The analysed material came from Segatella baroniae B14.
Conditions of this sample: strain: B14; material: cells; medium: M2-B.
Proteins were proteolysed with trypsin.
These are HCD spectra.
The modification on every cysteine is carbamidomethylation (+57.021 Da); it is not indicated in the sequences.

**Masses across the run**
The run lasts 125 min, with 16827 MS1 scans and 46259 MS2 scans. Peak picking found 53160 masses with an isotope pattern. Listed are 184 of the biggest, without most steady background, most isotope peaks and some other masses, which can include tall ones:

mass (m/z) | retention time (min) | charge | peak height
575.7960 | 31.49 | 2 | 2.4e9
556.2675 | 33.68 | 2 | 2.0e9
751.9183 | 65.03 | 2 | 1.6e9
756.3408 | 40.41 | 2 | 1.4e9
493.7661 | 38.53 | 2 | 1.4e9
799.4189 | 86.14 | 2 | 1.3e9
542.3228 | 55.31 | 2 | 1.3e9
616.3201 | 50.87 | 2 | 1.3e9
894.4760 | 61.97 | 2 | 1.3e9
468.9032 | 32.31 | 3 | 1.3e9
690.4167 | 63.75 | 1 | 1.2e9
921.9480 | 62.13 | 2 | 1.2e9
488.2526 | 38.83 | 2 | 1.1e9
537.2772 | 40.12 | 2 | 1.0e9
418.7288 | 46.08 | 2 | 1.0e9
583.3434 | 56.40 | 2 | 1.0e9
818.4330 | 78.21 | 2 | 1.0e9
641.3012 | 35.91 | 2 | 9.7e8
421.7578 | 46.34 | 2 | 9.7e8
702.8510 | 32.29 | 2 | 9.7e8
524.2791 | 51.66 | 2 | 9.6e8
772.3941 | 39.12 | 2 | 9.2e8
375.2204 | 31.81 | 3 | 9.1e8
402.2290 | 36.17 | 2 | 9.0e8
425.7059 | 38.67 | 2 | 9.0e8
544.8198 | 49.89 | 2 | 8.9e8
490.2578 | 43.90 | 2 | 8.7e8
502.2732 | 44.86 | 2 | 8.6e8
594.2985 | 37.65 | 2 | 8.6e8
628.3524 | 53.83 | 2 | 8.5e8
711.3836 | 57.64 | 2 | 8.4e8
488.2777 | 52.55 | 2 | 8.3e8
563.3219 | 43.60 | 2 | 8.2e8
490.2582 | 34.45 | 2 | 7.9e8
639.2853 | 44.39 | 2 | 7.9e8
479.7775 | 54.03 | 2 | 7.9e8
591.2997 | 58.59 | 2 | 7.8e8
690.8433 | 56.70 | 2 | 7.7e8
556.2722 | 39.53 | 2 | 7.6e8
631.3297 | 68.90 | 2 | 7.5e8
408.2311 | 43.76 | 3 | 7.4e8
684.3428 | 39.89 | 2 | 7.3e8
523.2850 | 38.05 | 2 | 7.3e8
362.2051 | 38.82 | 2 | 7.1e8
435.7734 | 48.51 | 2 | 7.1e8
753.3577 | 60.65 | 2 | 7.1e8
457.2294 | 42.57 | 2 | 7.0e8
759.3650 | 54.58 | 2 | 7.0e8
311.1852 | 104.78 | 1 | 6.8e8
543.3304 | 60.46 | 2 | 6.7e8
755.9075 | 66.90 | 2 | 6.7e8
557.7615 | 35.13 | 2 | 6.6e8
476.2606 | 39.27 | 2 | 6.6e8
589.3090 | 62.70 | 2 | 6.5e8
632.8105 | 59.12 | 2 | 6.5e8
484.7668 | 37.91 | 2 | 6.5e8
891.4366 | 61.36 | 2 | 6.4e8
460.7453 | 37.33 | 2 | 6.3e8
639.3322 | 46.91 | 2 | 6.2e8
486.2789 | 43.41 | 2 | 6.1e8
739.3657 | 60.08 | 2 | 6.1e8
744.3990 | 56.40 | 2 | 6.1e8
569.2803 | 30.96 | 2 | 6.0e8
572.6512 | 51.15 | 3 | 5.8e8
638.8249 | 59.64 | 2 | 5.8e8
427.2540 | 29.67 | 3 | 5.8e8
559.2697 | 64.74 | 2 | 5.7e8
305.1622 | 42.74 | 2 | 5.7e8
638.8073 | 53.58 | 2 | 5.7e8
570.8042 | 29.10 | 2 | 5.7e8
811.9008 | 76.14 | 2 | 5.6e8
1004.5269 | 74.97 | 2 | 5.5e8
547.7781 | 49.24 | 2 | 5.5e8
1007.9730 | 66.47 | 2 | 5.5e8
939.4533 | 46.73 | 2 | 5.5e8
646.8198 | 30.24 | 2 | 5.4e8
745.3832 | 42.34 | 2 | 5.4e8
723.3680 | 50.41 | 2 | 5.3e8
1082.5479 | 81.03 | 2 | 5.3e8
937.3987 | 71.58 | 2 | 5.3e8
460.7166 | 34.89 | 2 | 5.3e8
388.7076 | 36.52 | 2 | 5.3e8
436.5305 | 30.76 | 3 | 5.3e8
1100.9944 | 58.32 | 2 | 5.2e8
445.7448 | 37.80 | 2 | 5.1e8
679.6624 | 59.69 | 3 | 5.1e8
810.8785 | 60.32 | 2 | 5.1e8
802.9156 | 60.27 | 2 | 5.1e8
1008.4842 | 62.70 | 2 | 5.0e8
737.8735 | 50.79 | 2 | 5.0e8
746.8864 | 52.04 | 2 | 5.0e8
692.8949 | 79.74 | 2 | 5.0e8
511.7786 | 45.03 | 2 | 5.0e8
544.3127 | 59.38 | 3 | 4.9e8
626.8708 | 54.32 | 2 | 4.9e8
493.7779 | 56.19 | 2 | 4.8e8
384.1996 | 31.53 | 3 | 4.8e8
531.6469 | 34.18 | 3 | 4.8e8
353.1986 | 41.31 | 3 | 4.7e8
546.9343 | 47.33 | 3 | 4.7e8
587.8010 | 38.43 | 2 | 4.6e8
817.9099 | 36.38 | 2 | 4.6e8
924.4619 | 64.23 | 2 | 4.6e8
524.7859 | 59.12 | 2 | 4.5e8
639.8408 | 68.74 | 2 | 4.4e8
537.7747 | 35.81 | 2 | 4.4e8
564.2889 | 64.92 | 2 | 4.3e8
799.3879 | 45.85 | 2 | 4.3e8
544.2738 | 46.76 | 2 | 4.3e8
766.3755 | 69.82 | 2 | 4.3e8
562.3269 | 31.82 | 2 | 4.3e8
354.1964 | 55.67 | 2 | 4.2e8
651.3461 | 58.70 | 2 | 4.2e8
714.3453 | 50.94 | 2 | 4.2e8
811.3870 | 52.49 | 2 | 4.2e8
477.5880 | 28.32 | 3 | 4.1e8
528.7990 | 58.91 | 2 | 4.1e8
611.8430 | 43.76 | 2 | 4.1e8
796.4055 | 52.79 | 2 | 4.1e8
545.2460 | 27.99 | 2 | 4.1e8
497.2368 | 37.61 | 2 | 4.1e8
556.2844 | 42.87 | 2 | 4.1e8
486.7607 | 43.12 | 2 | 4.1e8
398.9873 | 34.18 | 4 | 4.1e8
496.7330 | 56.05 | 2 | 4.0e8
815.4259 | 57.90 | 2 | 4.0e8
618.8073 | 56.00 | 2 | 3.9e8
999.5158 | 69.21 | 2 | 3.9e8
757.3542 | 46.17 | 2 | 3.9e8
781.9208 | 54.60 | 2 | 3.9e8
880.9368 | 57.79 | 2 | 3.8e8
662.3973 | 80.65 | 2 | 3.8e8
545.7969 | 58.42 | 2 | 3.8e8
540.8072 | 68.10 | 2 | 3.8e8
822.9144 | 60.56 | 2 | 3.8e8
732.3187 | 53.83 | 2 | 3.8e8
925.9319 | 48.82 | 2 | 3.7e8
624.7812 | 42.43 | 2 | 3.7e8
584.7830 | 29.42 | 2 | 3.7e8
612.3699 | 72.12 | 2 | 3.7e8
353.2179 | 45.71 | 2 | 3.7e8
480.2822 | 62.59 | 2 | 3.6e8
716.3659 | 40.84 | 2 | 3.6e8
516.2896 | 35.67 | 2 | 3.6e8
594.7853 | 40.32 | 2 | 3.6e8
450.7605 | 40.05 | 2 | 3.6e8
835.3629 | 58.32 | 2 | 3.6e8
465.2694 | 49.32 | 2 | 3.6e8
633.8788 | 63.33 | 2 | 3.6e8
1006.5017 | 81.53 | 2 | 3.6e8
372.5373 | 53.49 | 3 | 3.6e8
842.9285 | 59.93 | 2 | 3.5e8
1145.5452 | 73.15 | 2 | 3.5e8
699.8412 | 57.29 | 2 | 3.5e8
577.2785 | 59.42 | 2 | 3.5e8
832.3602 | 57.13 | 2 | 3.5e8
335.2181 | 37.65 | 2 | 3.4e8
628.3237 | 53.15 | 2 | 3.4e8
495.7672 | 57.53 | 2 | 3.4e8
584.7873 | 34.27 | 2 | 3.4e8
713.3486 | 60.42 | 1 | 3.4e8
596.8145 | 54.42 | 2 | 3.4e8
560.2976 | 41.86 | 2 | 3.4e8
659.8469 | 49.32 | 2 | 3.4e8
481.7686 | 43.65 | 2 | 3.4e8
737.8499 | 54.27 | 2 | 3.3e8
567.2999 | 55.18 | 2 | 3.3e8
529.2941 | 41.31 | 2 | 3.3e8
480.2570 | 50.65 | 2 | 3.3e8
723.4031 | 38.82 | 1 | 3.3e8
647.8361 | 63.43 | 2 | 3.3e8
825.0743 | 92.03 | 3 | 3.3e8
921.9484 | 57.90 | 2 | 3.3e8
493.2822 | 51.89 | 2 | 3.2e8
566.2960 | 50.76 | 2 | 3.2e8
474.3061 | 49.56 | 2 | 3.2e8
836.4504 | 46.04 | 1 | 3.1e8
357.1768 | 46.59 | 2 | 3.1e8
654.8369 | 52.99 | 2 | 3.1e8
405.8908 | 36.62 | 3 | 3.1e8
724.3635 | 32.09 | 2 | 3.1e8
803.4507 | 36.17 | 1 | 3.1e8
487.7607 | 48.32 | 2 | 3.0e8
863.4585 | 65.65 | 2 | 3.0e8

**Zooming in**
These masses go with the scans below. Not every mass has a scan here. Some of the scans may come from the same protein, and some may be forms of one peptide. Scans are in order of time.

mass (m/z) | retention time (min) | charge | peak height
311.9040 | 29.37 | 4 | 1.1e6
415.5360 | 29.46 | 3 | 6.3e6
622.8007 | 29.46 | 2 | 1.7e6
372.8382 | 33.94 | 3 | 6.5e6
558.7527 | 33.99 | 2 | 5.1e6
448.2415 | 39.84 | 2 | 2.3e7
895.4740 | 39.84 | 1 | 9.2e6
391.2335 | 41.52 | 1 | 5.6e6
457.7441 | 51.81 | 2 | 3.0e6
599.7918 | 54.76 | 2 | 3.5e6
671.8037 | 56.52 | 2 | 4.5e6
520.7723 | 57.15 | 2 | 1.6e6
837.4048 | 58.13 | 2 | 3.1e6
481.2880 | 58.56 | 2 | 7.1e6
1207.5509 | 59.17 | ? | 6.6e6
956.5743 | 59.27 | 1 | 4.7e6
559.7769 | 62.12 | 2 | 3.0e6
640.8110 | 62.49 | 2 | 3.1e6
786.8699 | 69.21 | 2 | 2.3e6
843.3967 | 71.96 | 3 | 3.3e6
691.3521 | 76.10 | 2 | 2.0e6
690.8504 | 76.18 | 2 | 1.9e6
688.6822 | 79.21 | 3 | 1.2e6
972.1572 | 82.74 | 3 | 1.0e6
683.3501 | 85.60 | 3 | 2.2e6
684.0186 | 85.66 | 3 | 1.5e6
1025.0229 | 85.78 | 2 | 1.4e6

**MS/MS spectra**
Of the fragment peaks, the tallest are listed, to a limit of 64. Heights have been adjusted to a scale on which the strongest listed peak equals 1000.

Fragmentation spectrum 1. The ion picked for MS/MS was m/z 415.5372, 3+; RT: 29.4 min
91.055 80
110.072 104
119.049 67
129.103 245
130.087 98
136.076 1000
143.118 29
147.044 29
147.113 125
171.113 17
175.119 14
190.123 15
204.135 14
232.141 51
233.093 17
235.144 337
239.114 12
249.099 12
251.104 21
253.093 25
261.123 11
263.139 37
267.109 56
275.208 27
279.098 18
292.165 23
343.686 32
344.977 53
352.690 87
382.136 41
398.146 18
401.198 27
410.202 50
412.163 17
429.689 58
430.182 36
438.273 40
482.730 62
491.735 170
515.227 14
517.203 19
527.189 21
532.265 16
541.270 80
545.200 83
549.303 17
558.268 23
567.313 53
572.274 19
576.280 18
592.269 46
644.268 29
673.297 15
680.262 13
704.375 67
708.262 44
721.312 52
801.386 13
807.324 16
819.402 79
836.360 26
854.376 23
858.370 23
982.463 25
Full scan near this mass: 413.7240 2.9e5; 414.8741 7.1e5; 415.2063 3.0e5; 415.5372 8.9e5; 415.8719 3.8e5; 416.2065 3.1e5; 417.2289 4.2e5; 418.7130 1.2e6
Fragment ions:
m/z 110.072: immonium H
m/z 129.103: y1-H2O
m/z 130.087: y1-NH3
m/z 136.076: immonium Y
m/z 147.113: y1
m/z 235.144: a2
m/z 239.114: int(HE-CO)
m/z 249.099: int(HE-H2O)
m/z 251.104: int(YD-CO)
m/z 253.093: int(DH)
m/z 263.139: b2
m/z 267.109: int(HE)
m/z 275.208: y2
m/z 279.098: int(YD)
m/z 292.165: int(YK)
m/z 343.686: y5-H2O^2+
m/z 352.690: y5^2+
m/z 382.136: int(DHE)
m/z 401.198: y6-H2O^2+
m/z 410.202: y6^2+
m/z 438.273: y3
m/z 482.730: y7-H2O^2+
m/z 491.735: y7^2+
m/z 515.227: int(VYDH)
m/z 532.265: y8-H2O^2+
m/z 541.270: y8^2+
m/z 545.200: int(YDHE)
m/z 549.303: y4-H2O
m/z 558.268: int(HEYK)
m/z 567.313: y4
m/z 704.375: y5
m/z 801.386: y6-H2O
m/z 807.324: b6
m/z 819.402: y6
m/z 982.463: y7
Leading candidate: YVYDHEYKK (prob. 0.99)
Protein: Peptidyl-dipeptidase Dcp (dcp, D8DSV3, Segatella baroniae)

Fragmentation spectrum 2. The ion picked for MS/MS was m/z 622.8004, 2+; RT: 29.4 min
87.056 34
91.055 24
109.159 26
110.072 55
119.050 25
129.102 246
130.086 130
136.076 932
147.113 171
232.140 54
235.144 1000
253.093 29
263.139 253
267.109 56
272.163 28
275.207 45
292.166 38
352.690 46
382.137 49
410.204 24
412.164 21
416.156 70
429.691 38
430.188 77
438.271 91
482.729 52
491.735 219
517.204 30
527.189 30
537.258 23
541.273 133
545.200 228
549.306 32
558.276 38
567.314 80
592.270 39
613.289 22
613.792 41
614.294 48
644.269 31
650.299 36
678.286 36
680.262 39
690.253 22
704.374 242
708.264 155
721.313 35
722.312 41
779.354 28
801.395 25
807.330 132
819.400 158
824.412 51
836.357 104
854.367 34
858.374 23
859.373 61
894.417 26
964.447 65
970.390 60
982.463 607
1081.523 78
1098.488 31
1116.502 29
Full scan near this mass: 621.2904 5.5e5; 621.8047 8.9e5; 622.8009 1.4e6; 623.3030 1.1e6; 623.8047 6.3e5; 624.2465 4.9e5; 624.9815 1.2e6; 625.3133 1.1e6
The same neutral mass as scan 1, in a different charge state and at about the same time. Shared peaks include scan 1's y4, y5, y5^2+, y6, y6^2+, y7, y7^2+ and y8^2+.
Fragment ions:
m/z 110.072: immonium H
m/z 129.102: y1-H2O
m/z 130.086: y1-NH3
m/z 136.076: immonium Y
m/z 147.113: y1
m/z 235.144: a2
m/z 253.093: int(DH)
m/z 263.139: b2
m/z 267.109: int(HE)
m/z 275.207: y2
m/z 292.166: int(YK)
m/z 352.690: y5^2+
m/z 382.137: int(DHE)
m/z 410.204: y6^2+
m/z 416.156: int(YDH)
m/z 438.271: y3
m/z 482.729: y7-H2O^2+
m/z 491.735: y7^2+
m/z 541.273: y8^2+
m/z 545.200: int(YDHE)
m/z 549.306: y4-H2O
m/z 567.314: y4
m/z 613.792: precursor-H2O^2+
m/z 614.294: precursor-NH3^2+
m/z 678.286: b5
m/z 704.374: y5
m/z 801.395: y6-H2O
m/z 807.330: b6
m/z 819.400: y6
m/z 964.447: y7-H2O
m/z 970.390: b7
m/z 982.463: y7
m/z 1081.523: y8
m/z 1098.488: b8
Leading candidate: YVYDHEYKK (prob. 0.99)
Protein: Peptidyl-dipeptidase Dcp (dcp, D8DSV3, Segatella baroniae)

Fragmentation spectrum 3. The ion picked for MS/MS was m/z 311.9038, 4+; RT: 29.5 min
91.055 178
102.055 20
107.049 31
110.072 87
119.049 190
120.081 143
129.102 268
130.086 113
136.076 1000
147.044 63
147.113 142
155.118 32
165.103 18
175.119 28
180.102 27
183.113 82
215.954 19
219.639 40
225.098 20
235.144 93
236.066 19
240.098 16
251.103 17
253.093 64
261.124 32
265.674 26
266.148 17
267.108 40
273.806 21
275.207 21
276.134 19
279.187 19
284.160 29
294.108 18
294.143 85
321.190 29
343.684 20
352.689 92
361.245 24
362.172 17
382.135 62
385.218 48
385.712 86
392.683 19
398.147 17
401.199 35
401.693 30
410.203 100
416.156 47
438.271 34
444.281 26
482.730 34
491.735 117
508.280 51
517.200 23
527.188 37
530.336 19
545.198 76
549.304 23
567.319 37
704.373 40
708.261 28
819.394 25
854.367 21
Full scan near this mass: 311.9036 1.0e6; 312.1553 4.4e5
The same neutral mass as scan 2, at another charge and at about the same time. The peaks in common include scan 2's y2, y3, y4, y5, y5^2+, y6, y6^2+ and y7^2+.
Fragment ions:
m/z 102.055: immonium E
m/z 110.072: immonium H
m/z 129.102: y1-H2O
m/z 130.086: y1-NH3
m/z 136.076: immonium Y
m/z 147.113: y1
m/z 219.639: y3^2+
m/z 225.098: int(DH-CO)
m/z 235.144: a2
m/z 253.093: int(DH)
m/z 267.108: int(HE)
m/z 273.806: y6^3+
m/z 275.207: y2
m/z 284.160: y4^2+
m/z 343.684: y5-H2O^2+
m/z 352.689: y5^2+
m/z 382.135: int(DHE)
m/z 401.199: y6-H2O^2+
m/z 401.693: y6-NH3^2+
m/z 410.203: y6^2+
m/z 416.156: int(YDH)
m/z 438.271: y3
m/z 482.730: y7-H2O^2+
m/z 491.735: y7^2+
m/z 545.198: int(YDHE)
m/z 549.304: y4-H2O
m/z 567.319: y4
m/z 704.373: y5
m/z 819.394: y6
Leading candidate: YVYDHEYKK (prob. 0.99)
Protein: Peptidyl-dipeptidase Dcp (dcp, D8DSV3, Segatella baroniae)

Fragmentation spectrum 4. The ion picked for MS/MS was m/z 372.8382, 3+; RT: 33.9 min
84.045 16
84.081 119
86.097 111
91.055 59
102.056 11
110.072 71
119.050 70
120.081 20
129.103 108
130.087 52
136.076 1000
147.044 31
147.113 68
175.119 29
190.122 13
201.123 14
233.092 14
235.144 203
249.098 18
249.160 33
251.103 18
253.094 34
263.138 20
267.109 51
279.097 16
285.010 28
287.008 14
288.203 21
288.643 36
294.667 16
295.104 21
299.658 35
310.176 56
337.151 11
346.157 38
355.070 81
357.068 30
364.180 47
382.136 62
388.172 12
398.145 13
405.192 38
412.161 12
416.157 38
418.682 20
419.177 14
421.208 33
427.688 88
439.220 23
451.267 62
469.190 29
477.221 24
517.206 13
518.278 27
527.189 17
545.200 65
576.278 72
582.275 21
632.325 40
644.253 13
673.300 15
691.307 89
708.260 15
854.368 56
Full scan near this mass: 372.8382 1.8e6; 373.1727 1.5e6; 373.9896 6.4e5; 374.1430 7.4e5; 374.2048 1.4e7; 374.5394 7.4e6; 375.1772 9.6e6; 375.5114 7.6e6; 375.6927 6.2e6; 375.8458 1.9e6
Compared with scan 3, this peptide measures about 128.09 Da lighter. The peaks in common include that scan's y1. Moved by the same mass, divided by the ion's charge: scan 3's y3 to 310.176 (y2 here), y4 to 439.220 (y3 here), y5 to 576.278 (y4 here), y5^2+ to 288.643 (y4^2+ here), y6 to 691.307 (y5 here).
Fragment ions:
m/z 84.045: immonium E-H2O
m/z 84.081: immonium K-NH3
m/z 102.056: immonium E
m/z 110.072: immonium H
m/z 129.103: y1-H2O
m/z 130.087: y1-NH3
m/z 136.076: immonium Y
m/z 147.113: y1
m/z 235.144: a2
m/z 249.098: int(HE-H2O)
m/z 251.103: int(YD-CO)
m/z 253.094: int(DH)
m/z 263.138: b2
m/z 267.109: int(HE)
m/z 279.097: int(YD)
m/z 288.643: y4^2+
m/z 310.176: y2
m/z 337.151: y5-H2O^2+
m/z 346.157: y5^2+
m/z 382.136: int(DHE)
m/z 416.157: int(YDH)
m/z 418.682: y6-H2O^2+
m/z 419.177: y6-NH3^2+
m/z 421.208: y3-H2O
m/z 427.688: y6^2+
m/z 439.220: y3
m/z 477.221: y7^2+
m/z 545.200: int(YDHE)
m/z 576.278: y4
m/z 673.300: y5-H2O
m/z 691.307: y5
m/z 854.368: y6
Leading candidate: YVYDHEYK (prob. 0.99)
Protein: Peptidyl-dipeptidase Dcp (dcp, D8DSV3, Segatella baroniae)

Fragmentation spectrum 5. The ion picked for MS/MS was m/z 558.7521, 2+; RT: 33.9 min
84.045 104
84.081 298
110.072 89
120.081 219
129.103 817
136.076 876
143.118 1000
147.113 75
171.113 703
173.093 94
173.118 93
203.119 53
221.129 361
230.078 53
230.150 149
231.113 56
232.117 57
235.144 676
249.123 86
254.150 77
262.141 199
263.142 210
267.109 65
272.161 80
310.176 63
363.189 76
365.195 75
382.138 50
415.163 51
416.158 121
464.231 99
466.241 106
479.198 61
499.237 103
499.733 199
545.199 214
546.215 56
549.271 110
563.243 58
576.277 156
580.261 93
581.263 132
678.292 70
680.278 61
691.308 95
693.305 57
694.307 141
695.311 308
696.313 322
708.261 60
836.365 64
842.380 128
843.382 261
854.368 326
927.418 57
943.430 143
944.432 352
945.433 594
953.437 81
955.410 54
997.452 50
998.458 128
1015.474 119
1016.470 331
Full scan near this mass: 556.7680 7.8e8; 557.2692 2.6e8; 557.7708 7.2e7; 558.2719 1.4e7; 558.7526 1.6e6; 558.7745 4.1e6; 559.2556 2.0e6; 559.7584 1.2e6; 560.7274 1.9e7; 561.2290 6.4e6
The same neutral mass as scan 4, at another charge and at about the same time. The peaks in common include that scan's b2, y1, y2, y4, y5 and y6.
Fragment ions:
m/z 84.045: immonium E-H2O
m/z 84.081: immonium K-NH3
m/z 110.072: immonium H
m/z 129.103: y1-H2O
m/z 136.076: immonium Y
m/z 147.113: y1
m/z 235.144: a2
m/z 263.142: b2
m/z 310.176: y2
m/z 382.138: int(DHE)
m/z 416.158: int(YDH)
m/z 545.199: int(YDHE)
m/z 576.277: y4
m/z 678.292: b5
m/z 691.308: y5
m/z 836.365: y6-H2O
m/z 854.368: y6
m/z 953.437: y7
Leading candidate: YVYDHEYK (prob. 0.99)
Protein: Peptidyl-dipeptidase Dcp (dcp, D8DSV3, Segatella baroniae)

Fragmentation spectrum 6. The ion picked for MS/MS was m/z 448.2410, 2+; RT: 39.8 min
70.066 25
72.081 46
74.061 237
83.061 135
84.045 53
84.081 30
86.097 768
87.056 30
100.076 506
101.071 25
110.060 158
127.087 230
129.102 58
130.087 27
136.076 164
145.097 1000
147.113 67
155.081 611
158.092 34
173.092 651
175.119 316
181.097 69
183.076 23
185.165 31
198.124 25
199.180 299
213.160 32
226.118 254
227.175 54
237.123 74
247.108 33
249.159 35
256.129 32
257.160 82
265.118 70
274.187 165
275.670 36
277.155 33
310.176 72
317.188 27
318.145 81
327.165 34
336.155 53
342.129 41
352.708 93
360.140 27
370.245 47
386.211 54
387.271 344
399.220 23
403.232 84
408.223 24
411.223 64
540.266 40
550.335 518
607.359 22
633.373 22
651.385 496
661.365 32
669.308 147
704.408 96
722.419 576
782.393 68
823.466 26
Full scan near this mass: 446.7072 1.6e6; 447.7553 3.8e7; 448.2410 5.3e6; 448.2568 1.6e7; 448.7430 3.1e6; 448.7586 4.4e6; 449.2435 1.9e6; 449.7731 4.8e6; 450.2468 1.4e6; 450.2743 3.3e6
Fragment ions:
m/z 74.061: immonium T
m/z 84.045: immonium E-H2O
m/z 84.081: immonium K-NH3
m/z 86.097: immonium L/I
m/z 129.102: y1-H2O
m/z 130.087: y1-NH3
m/z 136.076: immonium Y
m/z 147.113: y1
m/z 199.180: a2
m/z 227.175: b2
m/z 310.176: y2
m/z 411.223: y3
m/z 540.266: y4
m/z 669.308: y5
m/z 782.393: y6
Leading candidate: LLEETYK (prob. 0.99)
Protein: Peptidyl-dipeptidase Dcp (dcp, D8DSV3, Segatella baroniae)
Probably mixed in: ATATYIVR (2+), giving b2 173.092, y1 175.119, y2 274.187, y3 387.271, y4 550.335, y5 651.385, y6 722.419, y7 823.466

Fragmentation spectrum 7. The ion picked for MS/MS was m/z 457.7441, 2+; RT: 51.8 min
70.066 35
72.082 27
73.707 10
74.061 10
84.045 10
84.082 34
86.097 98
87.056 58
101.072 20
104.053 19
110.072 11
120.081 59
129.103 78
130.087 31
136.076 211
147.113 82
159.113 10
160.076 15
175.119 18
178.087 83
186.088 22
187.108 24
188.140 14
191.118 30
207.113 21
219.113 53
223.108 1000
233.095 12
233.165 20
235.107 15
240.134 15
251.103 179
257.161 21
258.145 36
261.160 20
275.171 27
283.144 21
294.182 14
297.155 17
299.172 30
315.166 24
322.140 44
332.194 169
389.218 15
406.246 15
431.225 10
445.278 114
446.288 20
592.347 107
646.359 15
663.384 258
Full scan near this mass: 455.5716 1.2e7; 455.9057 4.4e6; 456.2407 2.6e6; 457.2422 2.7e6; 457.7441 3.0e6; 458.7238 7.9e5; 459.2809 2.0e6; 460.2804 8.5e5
Fragment ions:
m/z 84.045: immonium Q-NH3
m/z 84.082: immonium K-NH3
m/z 86.097: immonium L/I
m/z 101.072: immonium Q
m/z 120.081: immonium F
m/z 129.103: y1-H2O
m/z 130.087: y1-NH3
m/z 136.076: immonium Y
m/z 147.113: y1
m/z 186.088: int(GQ)
m/z 191.118: int(AF-CO)
m/z 207.113: int(YA-CO)
m/z 219.113: int(AF)
m/z 223.108: a2
m/z 233.095: b2-H2O
m/z 233.165: int(FL-CO)
m/z 235.107: int(YA)
m/z 251.103: b2
m/z 257.161: y2-H2O
m/z 258.145: y2-NH3
m/z 261.160: int(FL)
m/z 275.171: y2
m/z 299.172: int(LGQ)
m/z 315.166: y3-NH3
m/z 322.140: b3
m/z 332.194: y3
m/z 389.218: int(AFLG)
m/z 445.278: y4
m/z 592.347: y5
m/z 646.359: y6-NH3
m/z 663.384: y6
Leading candidate: SYAFLGQK as its M+1 isotope (prob. 0.99)
Protein: Putative membrane protein (PBR_2843, D8DT90, Segatella baroniae)

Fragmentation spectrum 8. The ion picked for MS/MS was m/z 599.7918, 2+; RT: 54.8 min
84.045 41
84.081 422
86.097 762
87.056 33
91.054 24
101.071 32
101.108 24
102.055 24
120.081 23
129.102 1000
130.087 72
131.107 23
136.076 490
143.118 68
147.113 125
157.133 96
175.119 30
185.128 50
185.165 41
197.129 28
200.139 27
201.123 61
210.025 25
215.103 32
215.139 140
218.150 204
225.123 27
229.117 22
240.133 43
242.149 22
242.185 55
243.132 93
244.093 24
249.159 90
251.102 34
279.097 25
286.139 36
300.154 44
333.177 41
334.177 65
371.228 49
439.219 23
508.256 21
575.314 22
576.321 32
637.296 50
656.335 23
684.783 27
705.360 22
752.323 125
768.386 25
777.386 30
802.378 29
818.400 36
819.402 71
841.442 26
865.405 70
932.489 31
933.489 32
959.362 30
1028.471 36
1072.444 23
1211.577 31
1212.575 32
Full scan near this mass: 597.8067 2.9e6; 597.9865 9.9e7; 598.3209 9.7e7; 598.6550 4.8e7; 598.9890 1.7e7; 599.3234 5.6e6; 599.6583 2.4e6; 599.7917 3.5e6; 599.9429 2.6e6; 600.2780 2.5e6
Fragment ions:
m/z 84.045: immonium E-H2O
m/z 86.097: immonium L/I
m/z 102.055: immonium E
m/z 136.076: immonium Y
m/z 143.118: a2
m/z 175.119: y1
m/z 334.177: b3
m/z 508.256: y4
m/z 637.296: y5
m/z 752.323: y6
m/z 865.405: y7
m/z 1028.471: y8
Leading candidate: GLYIDETTMR (prob. 0.99)
Protein: Putative membrane protein (PBR_2843, D8DT90, Segatella baroniae)

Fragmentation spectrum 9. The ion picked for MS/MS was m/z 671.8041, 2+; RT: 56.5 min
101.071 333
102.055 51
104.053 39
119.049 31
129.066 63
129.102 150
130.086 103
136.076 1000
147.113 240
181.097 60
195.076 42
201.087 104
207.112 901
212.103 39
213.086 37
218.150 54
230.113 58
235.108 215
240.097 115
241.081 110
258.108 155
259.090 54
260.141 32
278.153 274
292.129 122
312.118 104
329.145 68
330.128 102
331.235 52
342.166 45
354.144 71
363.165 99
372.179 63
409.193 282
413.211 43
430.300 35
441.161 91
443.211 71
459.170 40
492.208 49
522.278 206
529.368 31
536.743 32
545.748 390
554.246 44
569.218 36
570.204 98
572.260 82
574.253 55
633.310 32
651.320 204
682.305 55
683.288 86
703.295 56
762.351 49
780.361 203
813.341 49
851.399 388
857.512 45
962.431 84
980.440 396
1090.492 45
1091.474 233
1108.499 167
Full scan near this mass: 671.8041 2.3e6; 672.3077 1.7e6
Fragment ions:
m/z 101.071: immonium Q
m/z 102.055: immonium E
m/z 104.053: immonium M
m/z 129.102: y1-H2O
m/z 130.086: y1-NH3
m/z 136.076: immonium Y
m/z 147.113: y1
m/z 201.087: int(EA)
m/z 207.112: a2
m/z 230.113: int(QE-CO)
m/z 235.108: b2
m/z 240.097: int(QE-H2O)
m/z 241.081: int(EE-H2O)
m/z 258.108: int(QE)
m/z 259.090: int(EE)
m/z 260.141: y2-H2O
m/z 278.153: y2
m/z 292.129: int(YQ)
m/z 312.118: int(EAE-H2O)
m/z 329.145: int(QEA)
m/z 330.128: int(EAE)
m/z 363.165: b3
m/z 409.193: y3
m/z 443.211: int(AEEL)
m/z 459.170: int(EAEE)
m/z 492.208: b4
m/z 522.278: y4
m/z 545.748: y9-H2O^2+
m/z 633.310: y5-H2O
m/z 651.320: y5
m/z 762.351: y6-H2O
m/z 780.361: y6
m/z 851.399: y7
m/z 962.431: y8-H2O
m/z 980.440: y8
m/z 1090.492: y9-H2O
m/z 1091.474: y9-NH3
m/z 1108.499: y9
Leading candidate: AYQEAEELMMK (prob. 0.99)
Protein: ATP-dependent Clp protease adapter protein ClpS (clpS, D8DTW9, Segatella baroniae)

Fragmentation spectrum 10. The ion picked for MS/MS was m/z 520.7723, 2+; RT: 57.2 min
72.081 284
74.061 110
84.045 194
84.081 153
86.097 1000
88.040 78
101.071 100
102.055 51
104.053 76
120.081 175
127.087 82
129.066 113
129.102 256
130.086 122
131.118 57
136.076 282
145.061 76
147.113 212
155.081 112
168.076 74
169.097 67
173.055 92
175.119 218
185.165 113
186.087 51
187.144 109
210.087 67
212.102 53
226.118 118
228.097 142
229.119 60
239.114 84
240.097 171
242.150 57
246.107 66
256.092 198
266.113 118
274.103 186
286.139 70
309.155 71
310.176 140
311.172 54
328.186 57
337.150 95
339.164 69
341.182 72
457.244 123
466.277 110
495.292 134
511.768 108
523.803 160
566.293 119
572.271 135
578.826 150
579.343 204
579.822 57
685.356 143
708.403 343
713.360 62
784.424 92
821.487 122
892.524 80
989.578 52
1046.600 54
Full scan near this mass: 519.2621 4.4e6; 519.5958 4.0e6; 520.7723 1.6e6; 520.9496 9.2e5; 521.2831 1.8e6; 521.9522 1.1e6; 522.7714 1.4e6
Fragment ions:
m/z 72.081: immonium V
m/z 84.045: immonium Q-NH3
m/z 84.081: immonium K-NH3
m/z 86.097: immonium L/I
m/z 88.040: immonium D
m/z 101.071: a1
m/z 120.081: immonium F
m/z 129.102: y1-H2O
m/z 130.086: y1-NH3
m/z 136.076: immonium Y
m/z 147.113: y1
m/z 229.119: int(LD)
m/z 239.114: b2-H2O
m/z 240.097: b2-NH3
m/z 310.176: y2
m/z 328.186: int(VLD)
m/z 339.164: b3-NH3
m/z 457.244: y3
m/z 511.768: precursor-H2O^2+
m/z 566.293: b5-H2O
m/z 572.271: y4
m/z 685.356: y5
m/z 713.360: b6-H2O
m/z 784.424: y6
Leading candidate: QQVLDFYK (prob. 0.99)
Protein: Putative membrane protein (PBR_2843, D8DT90, Segatella baroniae)

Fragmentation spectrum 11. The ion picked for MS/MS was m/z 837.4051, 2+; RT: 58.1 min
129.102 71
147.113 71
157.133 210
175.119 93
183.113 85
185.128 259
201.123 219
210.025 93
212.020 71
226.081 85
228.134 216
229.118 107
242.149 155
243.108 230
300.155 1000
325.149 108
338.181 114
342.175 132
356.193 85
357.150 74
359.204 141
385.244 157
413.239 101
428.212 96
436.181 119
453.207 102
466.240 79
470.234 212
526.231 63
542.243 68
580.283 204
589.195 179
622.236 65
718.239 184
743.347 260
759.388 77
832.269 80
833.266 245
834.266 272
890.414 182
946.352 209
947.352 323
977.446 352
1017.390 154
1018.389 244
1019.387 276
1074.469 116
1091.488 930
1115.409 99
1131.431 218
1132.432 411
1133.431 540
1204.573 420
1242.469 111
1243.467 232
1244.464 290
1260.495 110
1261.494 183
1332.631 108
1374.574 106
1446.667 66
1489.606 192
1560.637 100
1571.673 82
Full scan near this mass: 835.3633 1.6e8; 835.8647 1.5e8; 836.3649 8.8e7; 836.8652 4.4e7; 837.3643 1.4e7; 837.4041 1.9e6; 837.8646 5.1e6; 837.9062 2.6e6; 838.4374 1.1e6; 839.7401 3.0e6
Fragment ions:
m/z 175.119: y1
m/z 228.134: b2
m/z 325.149: b3-NH3
m/z 338.181: y2
m/z 342.175: b3
m/z 356.193: int(NQI)
m/z 357.150: int(NNQ)
m/z 453.207: b4-NH3
m/z 466.240: y3
m/z 470.234: b4
m/z 580.283: y4
m/z 743.347: y5
m/z 890.414: y6
m/z 977.446: y7
m/z 1074.469: y8-NH3
m/z 1091.488: y8
m/z 1204.573: y9
m/z 1332.631: y10
m/z 1446.667: y11
Leading candidate: LNNQINSFYNQYR (prob. 0.99)
Protein: Putative membrane protein (PBR_2843, D8DT90, Segatella baroniae)

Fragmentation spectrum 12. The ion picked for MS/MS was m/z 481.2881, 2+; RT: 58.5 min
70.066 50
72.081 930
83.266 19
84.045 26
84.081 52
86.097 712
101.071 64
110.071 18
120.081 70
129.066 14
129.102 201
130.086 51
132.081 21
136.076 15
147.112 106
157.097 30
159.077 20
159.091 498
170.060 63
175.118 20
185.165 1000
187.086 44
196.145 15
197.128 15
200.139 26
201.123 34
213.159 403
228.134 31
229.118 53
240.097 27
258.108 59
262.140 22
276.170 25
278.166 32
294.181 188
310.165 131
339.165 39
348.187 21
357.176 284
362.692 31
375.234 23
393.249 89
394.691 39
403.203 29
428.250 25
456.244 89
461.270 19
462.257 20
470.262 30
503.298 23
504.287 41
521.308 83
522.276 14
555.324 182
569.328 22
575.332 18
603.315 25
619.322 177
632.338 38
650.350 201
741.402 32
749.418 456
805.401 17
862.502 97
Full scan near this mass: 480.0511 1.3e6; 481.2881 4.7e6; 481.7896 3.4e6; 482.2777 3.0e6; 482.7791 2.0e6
Fragment ions:
m/z 72.081: immonium V
m/z 84.045: immonium E-H2O
m/z 84.081: immonium K-NH3
m/z 86.097: immonium L/I
m/z 101.071: immonium Q
m/z 120.081: immonium F
m/z 129.102: y1-H2O
m/z 130.086: y1-NH3
m/z 147.112: y1
m/z 185.165: a2
m/z 200.139: int(QV-CO)
m/z 201.123: int(VE-CO)
m/z 213.159: b2
m/z 228.134: int(QV)
m/z 229.118: int(VE)
m/z 240.097: int(EQ-H2O)
m/z 258.108: int(EQ)
m/z 276.170: y2-H2O
m/z 294.181: y2
m/z 339.165: int(VEQ-H2O)
m/z 357.176: int(VEQ)
m/z 393.249: y3
m/z 456.244: int(VEQV)
m/z 470.262: int(LVEQ)
m/z 503.298: y4-H2O
m/z 521.308: y4
m/z 569.328: b5
m/z 632.338: y5-H2O
m/z 650.350: y5
m/z 749.418: y6
m/z 862.502: y7
Leading candidate: VLVEQVFK (prob. 0.99)
Protein: Putative membrane protein (PBR_2843, D8DT90, Segatella baroniae)

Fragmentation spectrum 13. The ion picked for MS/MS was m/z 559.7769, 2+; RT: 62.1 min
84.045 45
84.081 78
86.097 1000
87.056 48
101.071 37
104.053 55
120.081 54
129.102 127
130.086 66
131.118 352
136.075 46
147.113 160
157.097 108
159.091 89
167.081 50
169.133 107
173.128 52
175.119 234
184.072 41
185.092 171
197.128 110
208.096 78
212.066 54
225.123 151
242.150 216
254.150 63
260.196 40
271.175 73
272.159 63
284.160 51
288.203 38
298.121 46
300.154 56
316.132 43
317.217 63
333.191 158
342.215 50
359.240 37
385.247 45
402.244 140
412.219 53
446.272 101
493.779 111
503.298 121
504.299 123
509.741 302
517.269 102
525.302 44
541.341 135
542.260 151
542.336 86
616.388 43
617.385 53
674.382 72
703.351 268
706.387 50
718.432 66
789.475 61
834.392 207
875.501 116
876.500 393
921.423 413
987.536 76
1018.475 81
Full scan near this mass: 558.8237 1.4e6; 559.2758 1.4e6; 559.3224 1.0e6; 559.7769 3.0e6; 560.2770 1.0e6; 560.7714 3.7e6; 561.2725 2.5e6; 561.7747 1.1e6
Fragment ions:
m/z 86.097: immonium L/I
m/z 87.056: immonium N
m/z 104.053: immonium M
m/z 157.097: int(PS-CO)
m/z 159.091: immonium W
m/z 167.081: int(PS-H2O)
m/z 169.133: a2
m/z 175.119: y1
m/z 185.092: int(PS)
m/z 197.128: b2
m/z 271.175: y2-NH3
m/z 284.160: b3
m/z 288.203: y2
m/z 298.121: int(PSM-H2O)
m/z 316.132: int(PSM)
m/z 402.244: y3
m/z 509.741: y8^2+
m/z 517.269: y4
m/z 703.351: y5
m/z 834.392: y6
m/z 921.423: y7
m/z 1018.475: y8
Leading candidate: VPSMWDNLR as its M+1 isotope (prob. 0.99)
Protein: Putative membrane protein (PBR_2843, D8DT90, Segatella baroniae)

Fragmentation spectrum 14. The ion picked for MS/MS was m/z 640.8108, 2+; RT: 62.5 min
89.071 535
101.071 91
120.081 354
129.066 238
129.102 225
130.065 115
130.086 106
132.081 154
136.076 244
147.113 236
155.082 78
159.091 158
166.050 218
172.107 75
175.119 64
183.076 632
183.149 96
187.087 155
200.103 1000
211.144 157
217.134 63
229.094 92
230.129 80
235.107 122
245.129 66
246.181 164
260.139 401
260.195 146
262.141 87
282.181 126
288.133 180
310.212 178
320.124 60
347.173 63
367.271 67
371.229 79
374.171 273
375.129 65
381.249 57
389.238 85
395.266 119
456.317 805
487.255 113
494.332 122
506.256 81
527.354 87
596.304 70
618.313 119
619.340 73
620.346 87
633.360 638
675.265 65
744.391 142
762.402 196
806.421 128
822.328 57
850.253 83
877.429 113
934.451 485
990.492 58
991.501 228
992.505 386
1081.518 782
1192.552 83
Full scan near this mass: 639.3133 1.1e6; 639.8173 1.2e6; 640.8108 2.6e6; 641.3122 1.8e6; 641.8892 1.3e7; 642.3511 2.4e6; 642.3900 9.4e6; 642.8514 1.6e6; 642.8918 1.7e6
Fragment ions:
m/z 101.071: immonium Q
m/z 120.081: immonium F
m/z 129.102: y1-H2O
m/z 130.086: y1-NH3
m/z 147.113: y1
m/z 172.107: a2
m/z 183.076: b2-NH3
m/z 200.103: b2
m/z 217.134: int(PF-CO)
m/z 245.129: int(PF)
m/z 260.195: y2
m/z 320.124: int(FGD)
m/z 347.173: b3
m/z 371.229: y3-H2O
m/z 374.171: int(EPF)
m/z 389.238: y3
m/z 487.255: int(PFEL)
m/z 633.360: y5
m/z 744.391: y6-H2O
m/z 762.402: y6
m/z 877.429: y7
m/z 934.451: y8
m/z 1081.518: y9
m/z 1192.552: y10-NH3
Leading candidate: AQFGDEPFELK (prob. 0.99)
Protein: Putative membrane protein (PBR_2843, D8DT90, Segatella baroniae)

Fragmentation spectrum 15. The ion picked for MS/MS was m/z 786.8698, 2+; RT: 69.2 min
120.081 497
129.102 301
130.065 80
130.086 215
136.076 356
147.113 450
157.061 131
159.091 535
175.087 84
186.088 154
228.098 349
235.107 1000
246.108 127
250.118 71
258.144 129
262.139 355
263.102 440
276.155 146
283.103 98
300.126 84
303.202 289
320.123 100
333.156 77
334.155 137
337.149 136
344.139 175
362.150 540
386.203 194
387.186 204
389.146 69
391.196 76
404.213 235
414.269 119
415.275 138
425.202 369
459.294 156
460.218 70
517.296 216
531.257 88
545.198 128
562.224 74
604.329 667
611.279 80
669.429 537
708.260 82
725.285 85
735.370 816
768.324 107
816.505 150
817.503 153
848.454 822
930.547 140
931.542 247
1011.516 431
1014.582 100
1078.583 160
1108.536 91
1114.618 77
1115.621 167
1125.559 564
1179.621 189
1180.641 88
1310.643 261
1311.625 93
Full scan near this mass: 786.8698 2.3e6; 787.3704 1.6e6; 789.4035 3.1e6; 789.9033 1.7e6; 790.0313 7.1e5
Fragment ions:
m/z 120.081: immonium F
m/z 129.102: y1-H2O
m/z 130.086: y1-NH3
m/z 136.076: immonium Y
m/z 147.113: y1
m/z 186.088: int(GQ)
m/z 235.107: a2
m/z 258.144: y2-H2O
m/z 263.102: b2
m/z 276.155: y2
m/z 320.123: b3
m/z 333.156: int(FGQ)
m/z 386.203: y3-H2O
m/z 387.186: y3-NH3
m/z 391.196: int(NYL)
m/z 404.213: y3
m/z 460.218: int(MSLQ)
m/z 517.296: y4
m/z 545.198: b5-NH3
m/z 562.224: b5
m/z 604.329: y5
m/z 708.260: b6-NH3
m/z 725.285: b6
m/z 735.370: y6
m/z 848.454: y7
m/z 1011.516: y8
m/z 1108.536: y9-NH3
m/z 1125.559: y9
m/z 1310.643: y11
Leading candidate: DFGQNYLMSLQEK (prob. 0.99)
Protein: Putative membrane protein (PBR_2843, D8DT90, Segatella baroniae)
Probably mixed in: SSAFTM(ox)NFPLGVGVK (2+), giving b3 246.108, y3 303.202, y5 459.294, y7 669.429

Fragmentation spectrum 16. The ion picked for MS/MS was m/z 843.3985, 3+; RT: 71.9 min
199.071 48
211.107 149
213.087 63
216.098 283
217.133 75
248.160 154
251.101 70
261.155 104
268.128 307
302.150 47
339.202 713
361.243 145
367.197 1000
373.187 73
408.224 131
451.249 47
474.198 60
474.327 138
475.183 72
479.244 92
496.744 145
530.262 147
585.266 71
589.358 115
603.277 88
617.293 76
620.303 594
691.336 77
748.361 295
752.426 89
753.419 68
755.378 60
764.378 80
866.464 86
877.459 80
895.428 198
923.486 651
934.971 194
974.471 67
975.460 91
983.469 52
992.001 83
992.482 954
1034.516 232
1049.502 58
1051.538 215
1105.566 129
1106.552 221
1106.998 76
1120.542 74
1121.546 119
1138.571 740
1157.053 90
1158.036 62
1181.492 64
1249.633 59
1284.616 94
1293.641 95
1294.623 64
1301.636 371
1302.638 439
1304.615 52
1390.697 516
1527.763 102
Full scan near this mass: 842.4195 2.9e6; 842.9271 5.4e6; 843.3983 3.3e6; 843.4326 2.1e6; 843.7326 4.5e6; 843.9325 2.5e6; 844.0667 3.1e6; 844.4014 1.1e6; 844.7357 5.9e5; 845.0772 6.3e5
Fragment ions:
m/z 199.071: b2-NH3
m/z 216.098: b2
m/z 261.155: y2
m/z 302.150: int(PFG)
m/z 373.187: int(PFGA)
m/z 408.224: y3
m/z 474.198: int(PDFN)
m/z 479.244: int(PLMH)
m/z 496.744: y9^2+
m/z 585.266: int(PFGAPD)
m/z 603.277: y5-NH3
m/z 620.303: y5
m/z 691.336: y6
m/z 748.361: y7
m/z 755.378: y14-H2O^2+
m/z 764.378: y14^2+
m/z 895.428: y8
m/z 934.971: y17^2+
m/z 974.471: y9-H2O
m/z 975.460: y9-NH3
m/z 983.469: y18-NH3^2+
m/z 992.001: y18^2+
m/z 992.482: y9
m/z 1049.502: y19^2+
m/z 1105.566: y10
m/z 1157.053: y21^2+
m/z 1293.641: y12
m/z 1390.697: y13
m/z 1527.763: y14
Leading candidate: TNTNDNPLMHPSTLPFGAPDFNK (prob. 0.99)
Protein: Peptidyl-dipeptidase Dcp (dcp, D8DSV3, Segatella baroniae)

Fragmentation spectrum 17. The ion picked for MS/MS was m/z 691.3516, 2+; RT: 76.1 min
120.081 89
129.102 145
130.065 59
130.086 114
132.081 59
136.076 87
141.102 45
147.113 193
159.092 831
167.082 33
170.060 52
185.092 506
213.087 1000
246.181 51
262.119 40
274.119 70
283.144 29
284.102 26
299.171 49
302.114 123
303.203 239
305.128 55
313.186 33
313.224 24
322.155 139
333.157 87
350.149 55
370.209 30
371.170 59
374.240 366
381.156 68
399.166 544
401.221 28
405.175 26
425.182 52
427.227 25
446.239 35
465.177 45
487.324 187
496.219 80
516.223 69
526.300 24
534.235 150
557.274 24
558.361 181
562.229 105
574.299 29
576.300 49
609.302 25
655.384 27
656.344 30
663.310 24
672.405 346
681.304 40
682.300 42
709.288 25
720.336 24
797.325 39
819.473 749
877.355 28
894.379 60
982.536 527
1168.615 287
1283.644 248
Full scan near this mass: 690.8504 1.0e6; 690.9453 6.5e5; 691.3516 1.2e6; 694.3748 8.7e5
Fragment ions:
m/z 136.076: immonium Y
m/z 487.324: y5
m/z 558.361: y6
m/z 655.384: y7-NH3
m/z 672.405: y7
m/z 877.355: b8-NH3
m/z 894.379: b8
Leading candidate: ISESYENAKGVAI as its M+1 isotope (prob. 0.45)
Protein: Uncharacterized protein (PBR_1623, D8DVL7, Segatella baroniae), if the peptide is right

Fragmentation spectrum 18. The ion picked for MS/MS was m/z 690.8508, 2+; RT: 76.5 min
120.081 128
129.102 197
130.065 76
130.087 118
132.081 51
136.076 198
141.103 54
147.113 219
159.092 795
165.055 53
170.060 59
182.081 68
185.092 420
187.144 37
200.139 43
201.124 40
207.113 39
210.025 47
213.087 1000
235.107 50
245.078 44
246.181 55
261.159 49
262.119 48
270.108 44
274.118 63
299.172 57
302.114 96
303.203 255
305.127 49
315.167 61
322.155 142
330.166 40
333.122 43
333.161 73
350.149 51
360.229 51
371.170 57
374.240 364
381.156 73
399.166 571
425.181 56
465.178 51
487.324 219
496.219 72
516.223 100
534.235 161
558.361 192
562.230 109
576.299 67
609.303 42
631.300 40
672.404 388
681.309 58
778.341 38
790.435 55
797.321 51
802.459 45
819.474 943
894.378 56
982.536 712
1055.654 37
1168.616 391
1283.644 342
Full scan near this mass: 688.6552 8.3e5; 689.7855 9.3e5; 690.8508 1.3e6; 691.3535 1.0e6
Fragment ions:
m/z 136.076: immonium Y
m/z 201.124: b2
m/z 330.166: b3
m/z 487.324: y5
m/z 558.361: y6
m/z 672.404: y7
m/z 894.378: b8
Leading candidate: ISESYENAKGVAI (prob. 0.35)
Protein: Uncharacterized protein (PBR_1623, D8DVL7, Segatella baroniae), if the peptide is right

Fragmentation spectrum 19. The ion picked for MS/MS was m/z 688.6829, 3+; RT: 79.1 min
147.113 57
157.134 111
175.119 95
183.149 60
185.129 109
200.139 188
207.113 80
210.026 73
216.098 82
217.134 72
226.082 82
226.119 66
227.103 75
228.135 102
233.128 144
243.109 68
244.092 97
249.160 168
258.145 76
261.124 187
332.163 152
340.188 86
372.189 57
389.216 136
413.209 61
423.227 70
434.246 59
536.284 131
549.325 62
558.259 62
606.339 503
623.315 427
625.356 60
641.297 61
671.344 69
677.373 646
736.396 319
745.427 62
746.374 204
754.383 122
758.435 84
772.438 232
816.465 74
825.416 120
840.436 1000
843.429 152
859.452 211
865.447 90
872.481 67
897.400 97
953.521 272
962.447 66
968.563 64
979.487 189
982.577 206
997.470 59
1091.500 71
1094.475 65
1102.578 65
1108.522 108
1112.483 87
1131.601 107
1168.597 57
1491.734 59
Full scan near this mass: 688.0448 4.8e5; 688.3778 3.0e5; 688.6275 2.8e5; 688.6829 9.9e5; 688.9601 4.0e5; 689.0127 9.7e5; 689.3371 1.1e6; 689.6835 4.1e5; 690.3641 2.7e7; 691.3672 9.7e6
Fragment ions:
m/z 147.113: y1
m/z 157.134: a2
m/z 185.129: b2
m/z 258.145: y2-NH3
m/z 332.163: b3
m/z 340.188: int(PEL)
m/z 372.189: y3-NH3
m/z 389.216: y3
m/z 536.284: y4
m/z 558.259: b5
m/z 623.315: y5
m/z 625.356: int(PELTAL)
m/z 671.344: b6
m/z 736.396: y6
m/z 754.383: b7-H2O
m/z 825.416: b8-H2O
m/z 843.429: b8
m/z 865.447: y7
m/z 979.487: y8
m/z 1091.500: y9-NH3
m/z 1108.522: y9
Leading candidate: AIM(ox)PELTALENELSFNQK (prob. 0.99)
Protein: Peptidyl-dipeptidase Dcp (dcp, D8DSV3, Segatella baroniae)
Probably mixed in: LYGFSEAESQIYAGNIFR (3+), giving y1 175.119, y5 606.339, y6 677.373, y7 840.436, b8 897.400, y8 953.521, b10 1112.483

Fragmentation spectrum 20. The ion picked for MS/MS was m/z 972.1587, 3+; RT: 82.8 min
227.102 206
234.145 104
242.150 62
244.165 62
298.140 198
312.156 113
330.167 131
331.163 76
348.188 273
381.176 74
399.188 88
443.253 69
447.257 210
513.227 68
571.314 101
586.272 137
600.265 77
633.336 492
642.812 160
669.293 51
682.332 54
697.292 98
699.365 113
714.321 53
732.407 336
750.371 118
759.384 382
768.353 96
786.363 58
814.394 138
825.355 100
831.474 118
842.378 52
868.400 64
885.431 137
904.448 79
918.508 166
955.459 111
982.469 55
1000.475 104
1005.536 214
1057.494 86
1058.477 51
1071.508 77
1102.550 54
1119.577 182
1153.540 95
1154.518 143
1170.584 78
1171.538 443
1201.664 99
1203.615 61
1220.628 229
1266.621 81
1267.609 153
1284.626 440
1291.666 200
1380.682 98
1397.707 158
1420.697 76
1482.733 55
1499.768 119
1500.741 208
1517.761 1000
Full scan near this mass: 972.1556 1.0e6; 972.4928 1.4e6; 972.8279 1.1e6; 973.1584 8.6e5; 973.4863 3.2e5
Fragment ions:
m/z 227.102: int(PE)
m/z 234.145: y2
m/z 242.150: int(LQ)
m/z 298.140: int(PEA)
m/z 312.156: b3-H2O
m/z 330.167: b3
m/z 331.163: y3-NH3
m/z 348.188: y3
m/z 399.188: int(PEAT)
m/z 443.253: b4
m/z 447.257: y4
m/z 513.227: int(PEATN)
m/z 571.314: b5
m/z 600.265: int(PEATNS)
m/z 633.336: y5
m/z 699.365: b6
m/z 732.407: y6
m/z 759.384: y14^2+
m/z 814.394: b7
m/z 831.474: y7
m/z 918.508: y8
m/z 982.469: b8-H2O
m/z 1000.475: b8
m/z 1005.536: y9
m/z 1057.494: b9
m/z 1102.550: y10-NH3
m/z 1119.577: y10
m/z 1154.518: b10-NH3
m/z 1171.538: b10
m/z 1220.628: y11
m/z 1266.621: b11-H2O
m/z 1284.626: b11
m/z 1291.666: y12
m/z 1380.682: b12-NH3
m/z 1397.707: b12
m/z 1420.697: y13
m/z 1500.741: y14-NH3
m/z 1517.761: y14
Leading candidate: ISELQQDWGNLLPEATNSSVVWVNSK (prob. 0.99)
Protein: Peptidyl-dipeptidase Dcp (dcp, D8DSV3, Segatella baroniae)

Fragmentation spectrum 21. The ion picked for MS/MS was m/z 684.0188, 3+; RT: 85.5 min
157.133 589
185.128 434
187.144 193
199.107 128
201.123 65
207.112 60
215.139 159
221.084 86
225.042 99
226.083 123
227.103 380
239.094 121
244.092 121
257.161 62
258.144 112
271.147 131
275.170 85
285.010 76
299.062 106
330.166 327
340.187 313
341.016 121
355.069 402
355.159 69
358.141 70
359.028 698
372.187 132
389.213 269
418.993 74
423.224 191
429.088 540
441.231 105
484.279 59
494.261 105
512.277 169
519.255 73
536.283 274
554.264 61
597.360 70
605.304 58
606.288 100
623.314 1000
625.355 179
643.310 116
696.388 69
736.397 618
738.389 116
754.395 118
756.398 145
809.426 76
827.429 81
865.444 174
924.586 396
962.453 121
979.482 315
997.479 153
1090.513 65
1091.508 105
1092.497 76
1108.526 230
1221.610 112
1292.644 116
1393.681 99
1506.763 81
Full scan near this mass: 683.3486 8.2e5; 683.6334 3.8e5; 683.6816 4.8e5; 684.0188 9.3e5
Fragment ions:
m/z 157.133: a2
m/z 185.128: b2
m/z 187.144: int(LT-CO)
m/z 199.107: int(PE-CO)
m/z 201.123: int(LS)
m/z 215.139: int(LT)
m/z 226.083: int(EN-H2O)
m/z 227.103: int(PE)
m/z 244.092: int(EN)
m/z 257.161: y2-H2O
m/z 258.144: y2-NH3
m/z 275.170: y2
m/z 330.166: int(ELS)
m/z 340.187: int(PEL)
m/z 358.141: int(MPE)
m/z 372.187: y3-NH3
m/z 389.213: y3
m/z 441.231: int(PELT)
m/z 519.255: y4-NH3
m/z 536.283: y4
m/z 605.304: y5-H2O
m/z 606.288: y5-NH3
m/z 623.314: y5
m/z 625.355: int(PELTAL)
m/z 736.397: y6
m/z 738.389: b7-H2O
m/z 756.398: b7
m/z 809.426: b8-H2O
m/z 827.429: b8
m/z 865.444: y7
m/z 962.453: y8-NH3
m/z 979.482: y8
m/z 1090.513: y9-H2O
m/z 1091.508: y9-NH3
m/z 1108.526: y9
m/z 1221.610: y10
m/z 1292.644: y11
m/z 1393.681: y12
m/z 1506.763: y13
Leading candidate: AIMPELTALENELSFNQK as its M+2 isotope (prob. 0.99)
Protein: Peptidyl-dipeptidase Dcp (dcp, D8DSV3, Segatella baroniae)

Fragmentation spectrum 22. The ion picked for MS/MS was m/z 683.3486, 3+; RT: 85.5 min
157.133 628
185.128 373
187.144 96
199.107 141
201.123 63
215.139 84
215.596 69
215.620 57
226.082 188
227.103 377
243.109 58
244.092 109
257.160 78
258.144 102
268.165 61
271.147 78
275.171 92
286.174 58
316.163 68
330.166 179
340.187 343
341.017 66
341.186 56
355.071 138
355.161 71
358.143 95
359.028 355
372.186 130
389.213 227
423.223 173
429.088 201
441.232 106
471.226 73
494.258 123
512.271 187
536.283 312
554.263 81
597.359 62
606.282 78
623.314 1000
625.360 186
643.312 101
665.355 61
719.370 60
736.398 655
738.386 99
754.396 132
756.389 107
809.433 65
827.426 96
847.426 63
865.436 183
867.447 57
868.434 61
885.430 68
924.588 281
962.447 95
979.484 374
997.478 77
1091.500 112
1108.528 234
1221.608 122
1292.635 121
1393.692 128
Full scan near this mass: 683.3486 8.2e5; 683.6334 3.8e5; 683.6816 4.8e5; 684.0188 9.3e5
Compared with scan 19, this peptide measures about 16.00 Da lighter. Recurring here: scan 19's b2, y3, y4, y5, y6, y7, y8 and y9. Moved by the same mass: scan 19's b3 to 316.163, b8 to 827.426.
Fragment ions:
m/z 157.133: a2
m/z 185.128: b2
m/z 187.144: int(LT-CO)
m/z 199.107: int(PE-CO)
m/z 201.123: int(LS)
m/z 215.139: int(LT)
m/z 226.082: int(EN-H2O)
m/z 227.103: int(PE)
m/z 243.109: int(NQ)
m/z 244.092: int(EN)
m/z 257.160: y2-H2O
m/z 258.144: y2-NH3
m/z 268.165: int(LTA-H2O)
m/z 275.171: y2
m/z 286.174: int(LTA)
m/z 316.163: b3
m/z 330.166: int(ELS)
m/z 340.187: int(PEL)
m/z 358.143: int(MPE)
m/z 372.186: y3-NH3
m/z 389.213: y3
m/z 441.232: int(PELT)
m/z 471.226: int(IMPE)
m/z 512.271: int(PELTA)
m/z 536.283: y4
m/z 606.282: y5-NH3
m/z 623.314: y5
m/z 719.370: y6-NH3
m/z 736.398: y6
m/z 738.386: b7-H2O
m/z 756.389: b7
m/z 809.433: b8-H2O
m/z 827.426: b8
m/z 847.426: y7-H2O
m/z 865.436: y7
m/z 962.447: y8-NH3
m/z 979.484: y8
m/z 1091.500: y9-NH3
m/z 1108.528: y9
m/z 1221.608: y10
m/z 1292.635: y11
m/z 1393.692: y12
Leading candidate: AIMPELTALENELSFNQK (prob. 0.99)
Protein: Peptidyl-dipeptidase Dcp (dcp, D8DSV3, Segatella baroniae)

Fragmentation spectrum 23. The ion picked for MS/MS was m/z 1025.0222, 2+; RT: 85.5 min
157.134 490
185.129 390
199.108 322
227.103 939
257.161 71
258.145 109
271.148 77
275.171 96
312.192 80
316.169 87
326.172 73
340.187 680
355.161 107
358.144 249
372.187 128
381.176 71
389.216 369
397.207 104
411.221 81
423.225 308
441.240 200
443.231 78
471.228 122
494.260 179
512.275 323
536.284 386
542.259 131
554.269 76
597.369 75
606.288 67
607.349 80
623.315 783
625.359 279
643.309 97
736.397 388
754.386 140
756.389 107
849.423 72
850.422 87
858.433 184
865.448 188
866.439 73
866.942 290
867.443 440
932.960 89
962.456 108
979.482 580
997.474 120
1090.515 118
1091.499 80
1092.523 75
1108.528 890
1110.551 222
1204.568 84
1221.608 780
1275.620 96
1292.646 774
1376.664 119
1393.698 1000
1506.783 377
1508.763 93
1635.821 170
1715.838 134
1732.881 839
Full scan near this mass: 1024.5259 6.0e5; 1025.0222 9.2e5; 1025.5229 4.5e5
Fragment ions:
m/z 157.134: a2
m/z 185.129: b2
m/z 199.108: int(PE-CO)
m/z 227.103: int(PE)
m/z 257.161: y2-H2O
m/z 258.145: y2-NH3
m/z 275.171: y2
m/z 316.169: b3
m/z 340.187: int(PEL)
m/z 358.144: int(MPE)
m/z 372.187: y3-NH3
m/z 389.216: y3
m/z 471.228: int(IMPE)
m/z 512.275: int(PELTA)
m/z 536.284: y4
m/z 542.259: b5
m/z 606.288: y5-NH3
m/z 623.315: y5
m/z 625.359: int(PELTAL)
m/z 736.397: y6
m/z 756.389: b7
m/z 858.433: y15-NH3^2+
m/z 865.448: y7
m/z 866.942: y15^2+
m/z 867.443: y15^2+ 13C
m/z 962.456: y8-NH3
m/z 979.482: y8
m/z 1090.515: y9-H2O
m/z 1091.499: y9-NH3
m/z 1108.528: y9
m/z 1221.608: y10
m/z 1275.620: y11-NH3
m/z 1292.646: y11
m/z 1376.664: y12-NH3
m/z 1393.698: y12
m/z 1506.783: y13
m/z 1635.821: y14
m/z 1715.838: y15-NH3
m/z 1732.881: y15
Leading candidate: AIMPELTALENELSFNQK as its M+1 isotope (prob. 0.99)
Protein: Peptidyl-dipeptidase Dcp (dcp, D8DSV3, Segatella baroniae)

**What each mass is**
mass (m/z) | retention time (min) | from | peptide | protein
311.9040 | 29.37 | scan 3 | YVYDHEYKK | dcp
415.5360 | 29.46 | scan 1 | YVYDHEYKK | dcp
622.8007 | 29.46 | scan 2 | YVYDHEYKK | dcp
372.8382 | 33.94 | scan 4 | YVYDHEYK | dcp
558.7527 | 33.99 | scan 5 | YVYDHEYK | dcp
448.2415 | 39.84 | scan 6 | LLEETYK | dcp
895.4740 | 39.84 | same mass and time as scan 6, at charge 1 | LLEETYK | dcp
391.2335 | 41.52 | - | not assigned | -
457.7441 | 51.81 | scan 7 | SYAFLGQK as its M+1 isotope | Putative membrane protein (D8DT90)
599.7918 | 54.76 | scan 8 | GLYIDETTMR | Putative membrane protein (D8DT90)
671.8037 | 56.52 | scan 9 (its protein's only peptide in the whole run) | AYQEAEELMMK | clpS (rests on one peptide)
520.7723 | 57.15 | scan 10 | QQVLDFYK | Putative membrane protein (D8DT90)
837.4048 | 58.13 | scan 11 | LNNQINSFYNQYR | Putative membrane protein (D8DT90)
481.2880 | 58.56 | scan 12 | VLVEQVFK | Putative membrane protein (D8DT90)
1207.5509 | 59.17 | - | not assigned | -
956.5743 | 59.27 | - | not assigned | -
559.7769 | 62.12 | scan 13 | VPSMWDNLR as its M+1 isotope | Putative membrane protein (D8DT90)
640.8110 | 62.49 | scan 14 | AQFGDEPFELK | Putative membrane protein (D8DT90)
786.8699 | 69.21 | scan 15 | DFGQNYLMSLQEK | Putative membrane protein (D8DT90)
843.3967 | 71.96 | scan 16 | TNTNDNPLMHPSTLPFGAPDFNK | dcp
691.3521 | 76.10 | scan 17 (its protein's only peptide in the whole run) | ISESYENAKGVAI as its M+1 isotope (only a guess) | Uncharacterized protein (D8DVL7), if the peptide is right (rests on one peptide)
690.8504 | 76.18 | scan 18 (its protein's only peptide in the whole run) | ISESYENAKGVAI (only a guess) | Uncharacterized protein (D8DVL7), if the peptide is right (rests on one peptide)
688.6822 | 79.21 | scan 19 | AIM(ox)PELTALENELSFNQK | dcp
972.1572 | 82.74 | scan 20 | ISELQQDWGNLLPEATNSSVVWVNSK | dcp
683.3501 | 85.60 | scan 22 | AIMPELTALENELSFNQK | dcp
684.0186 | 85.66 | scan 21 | AIMPELTALENELSFNQK as its M+2 isotope | dcp
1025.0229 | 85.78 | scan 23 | AIMPELTALENELSFNQK as its M+1 isotope | dcp

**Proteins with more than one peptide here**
- Scans 1, 2, 3, 4, 5, 6, 16, 19, 20, 21, 22 and 23: 6 peptides of Peptidyl-dipeptidase Dcp (dcp, D8DSV3, Segatella baroniae). These scans cover residues 3-25, 97-114, 121-129, 137-143 and 167-192 of its 685 residues.
- Scans 7, 8, 10, 11, 12, 13, 14 and 15: 8 peptides of Putative membrane protein (PBR_2843, D8DT90, Segatella baroniae). These scans cover residues 493-501, 693-705, 786-793, 801-811, 950-959, 1014-1021, 1026-1033 and 1082-1094 of its 1105 residues.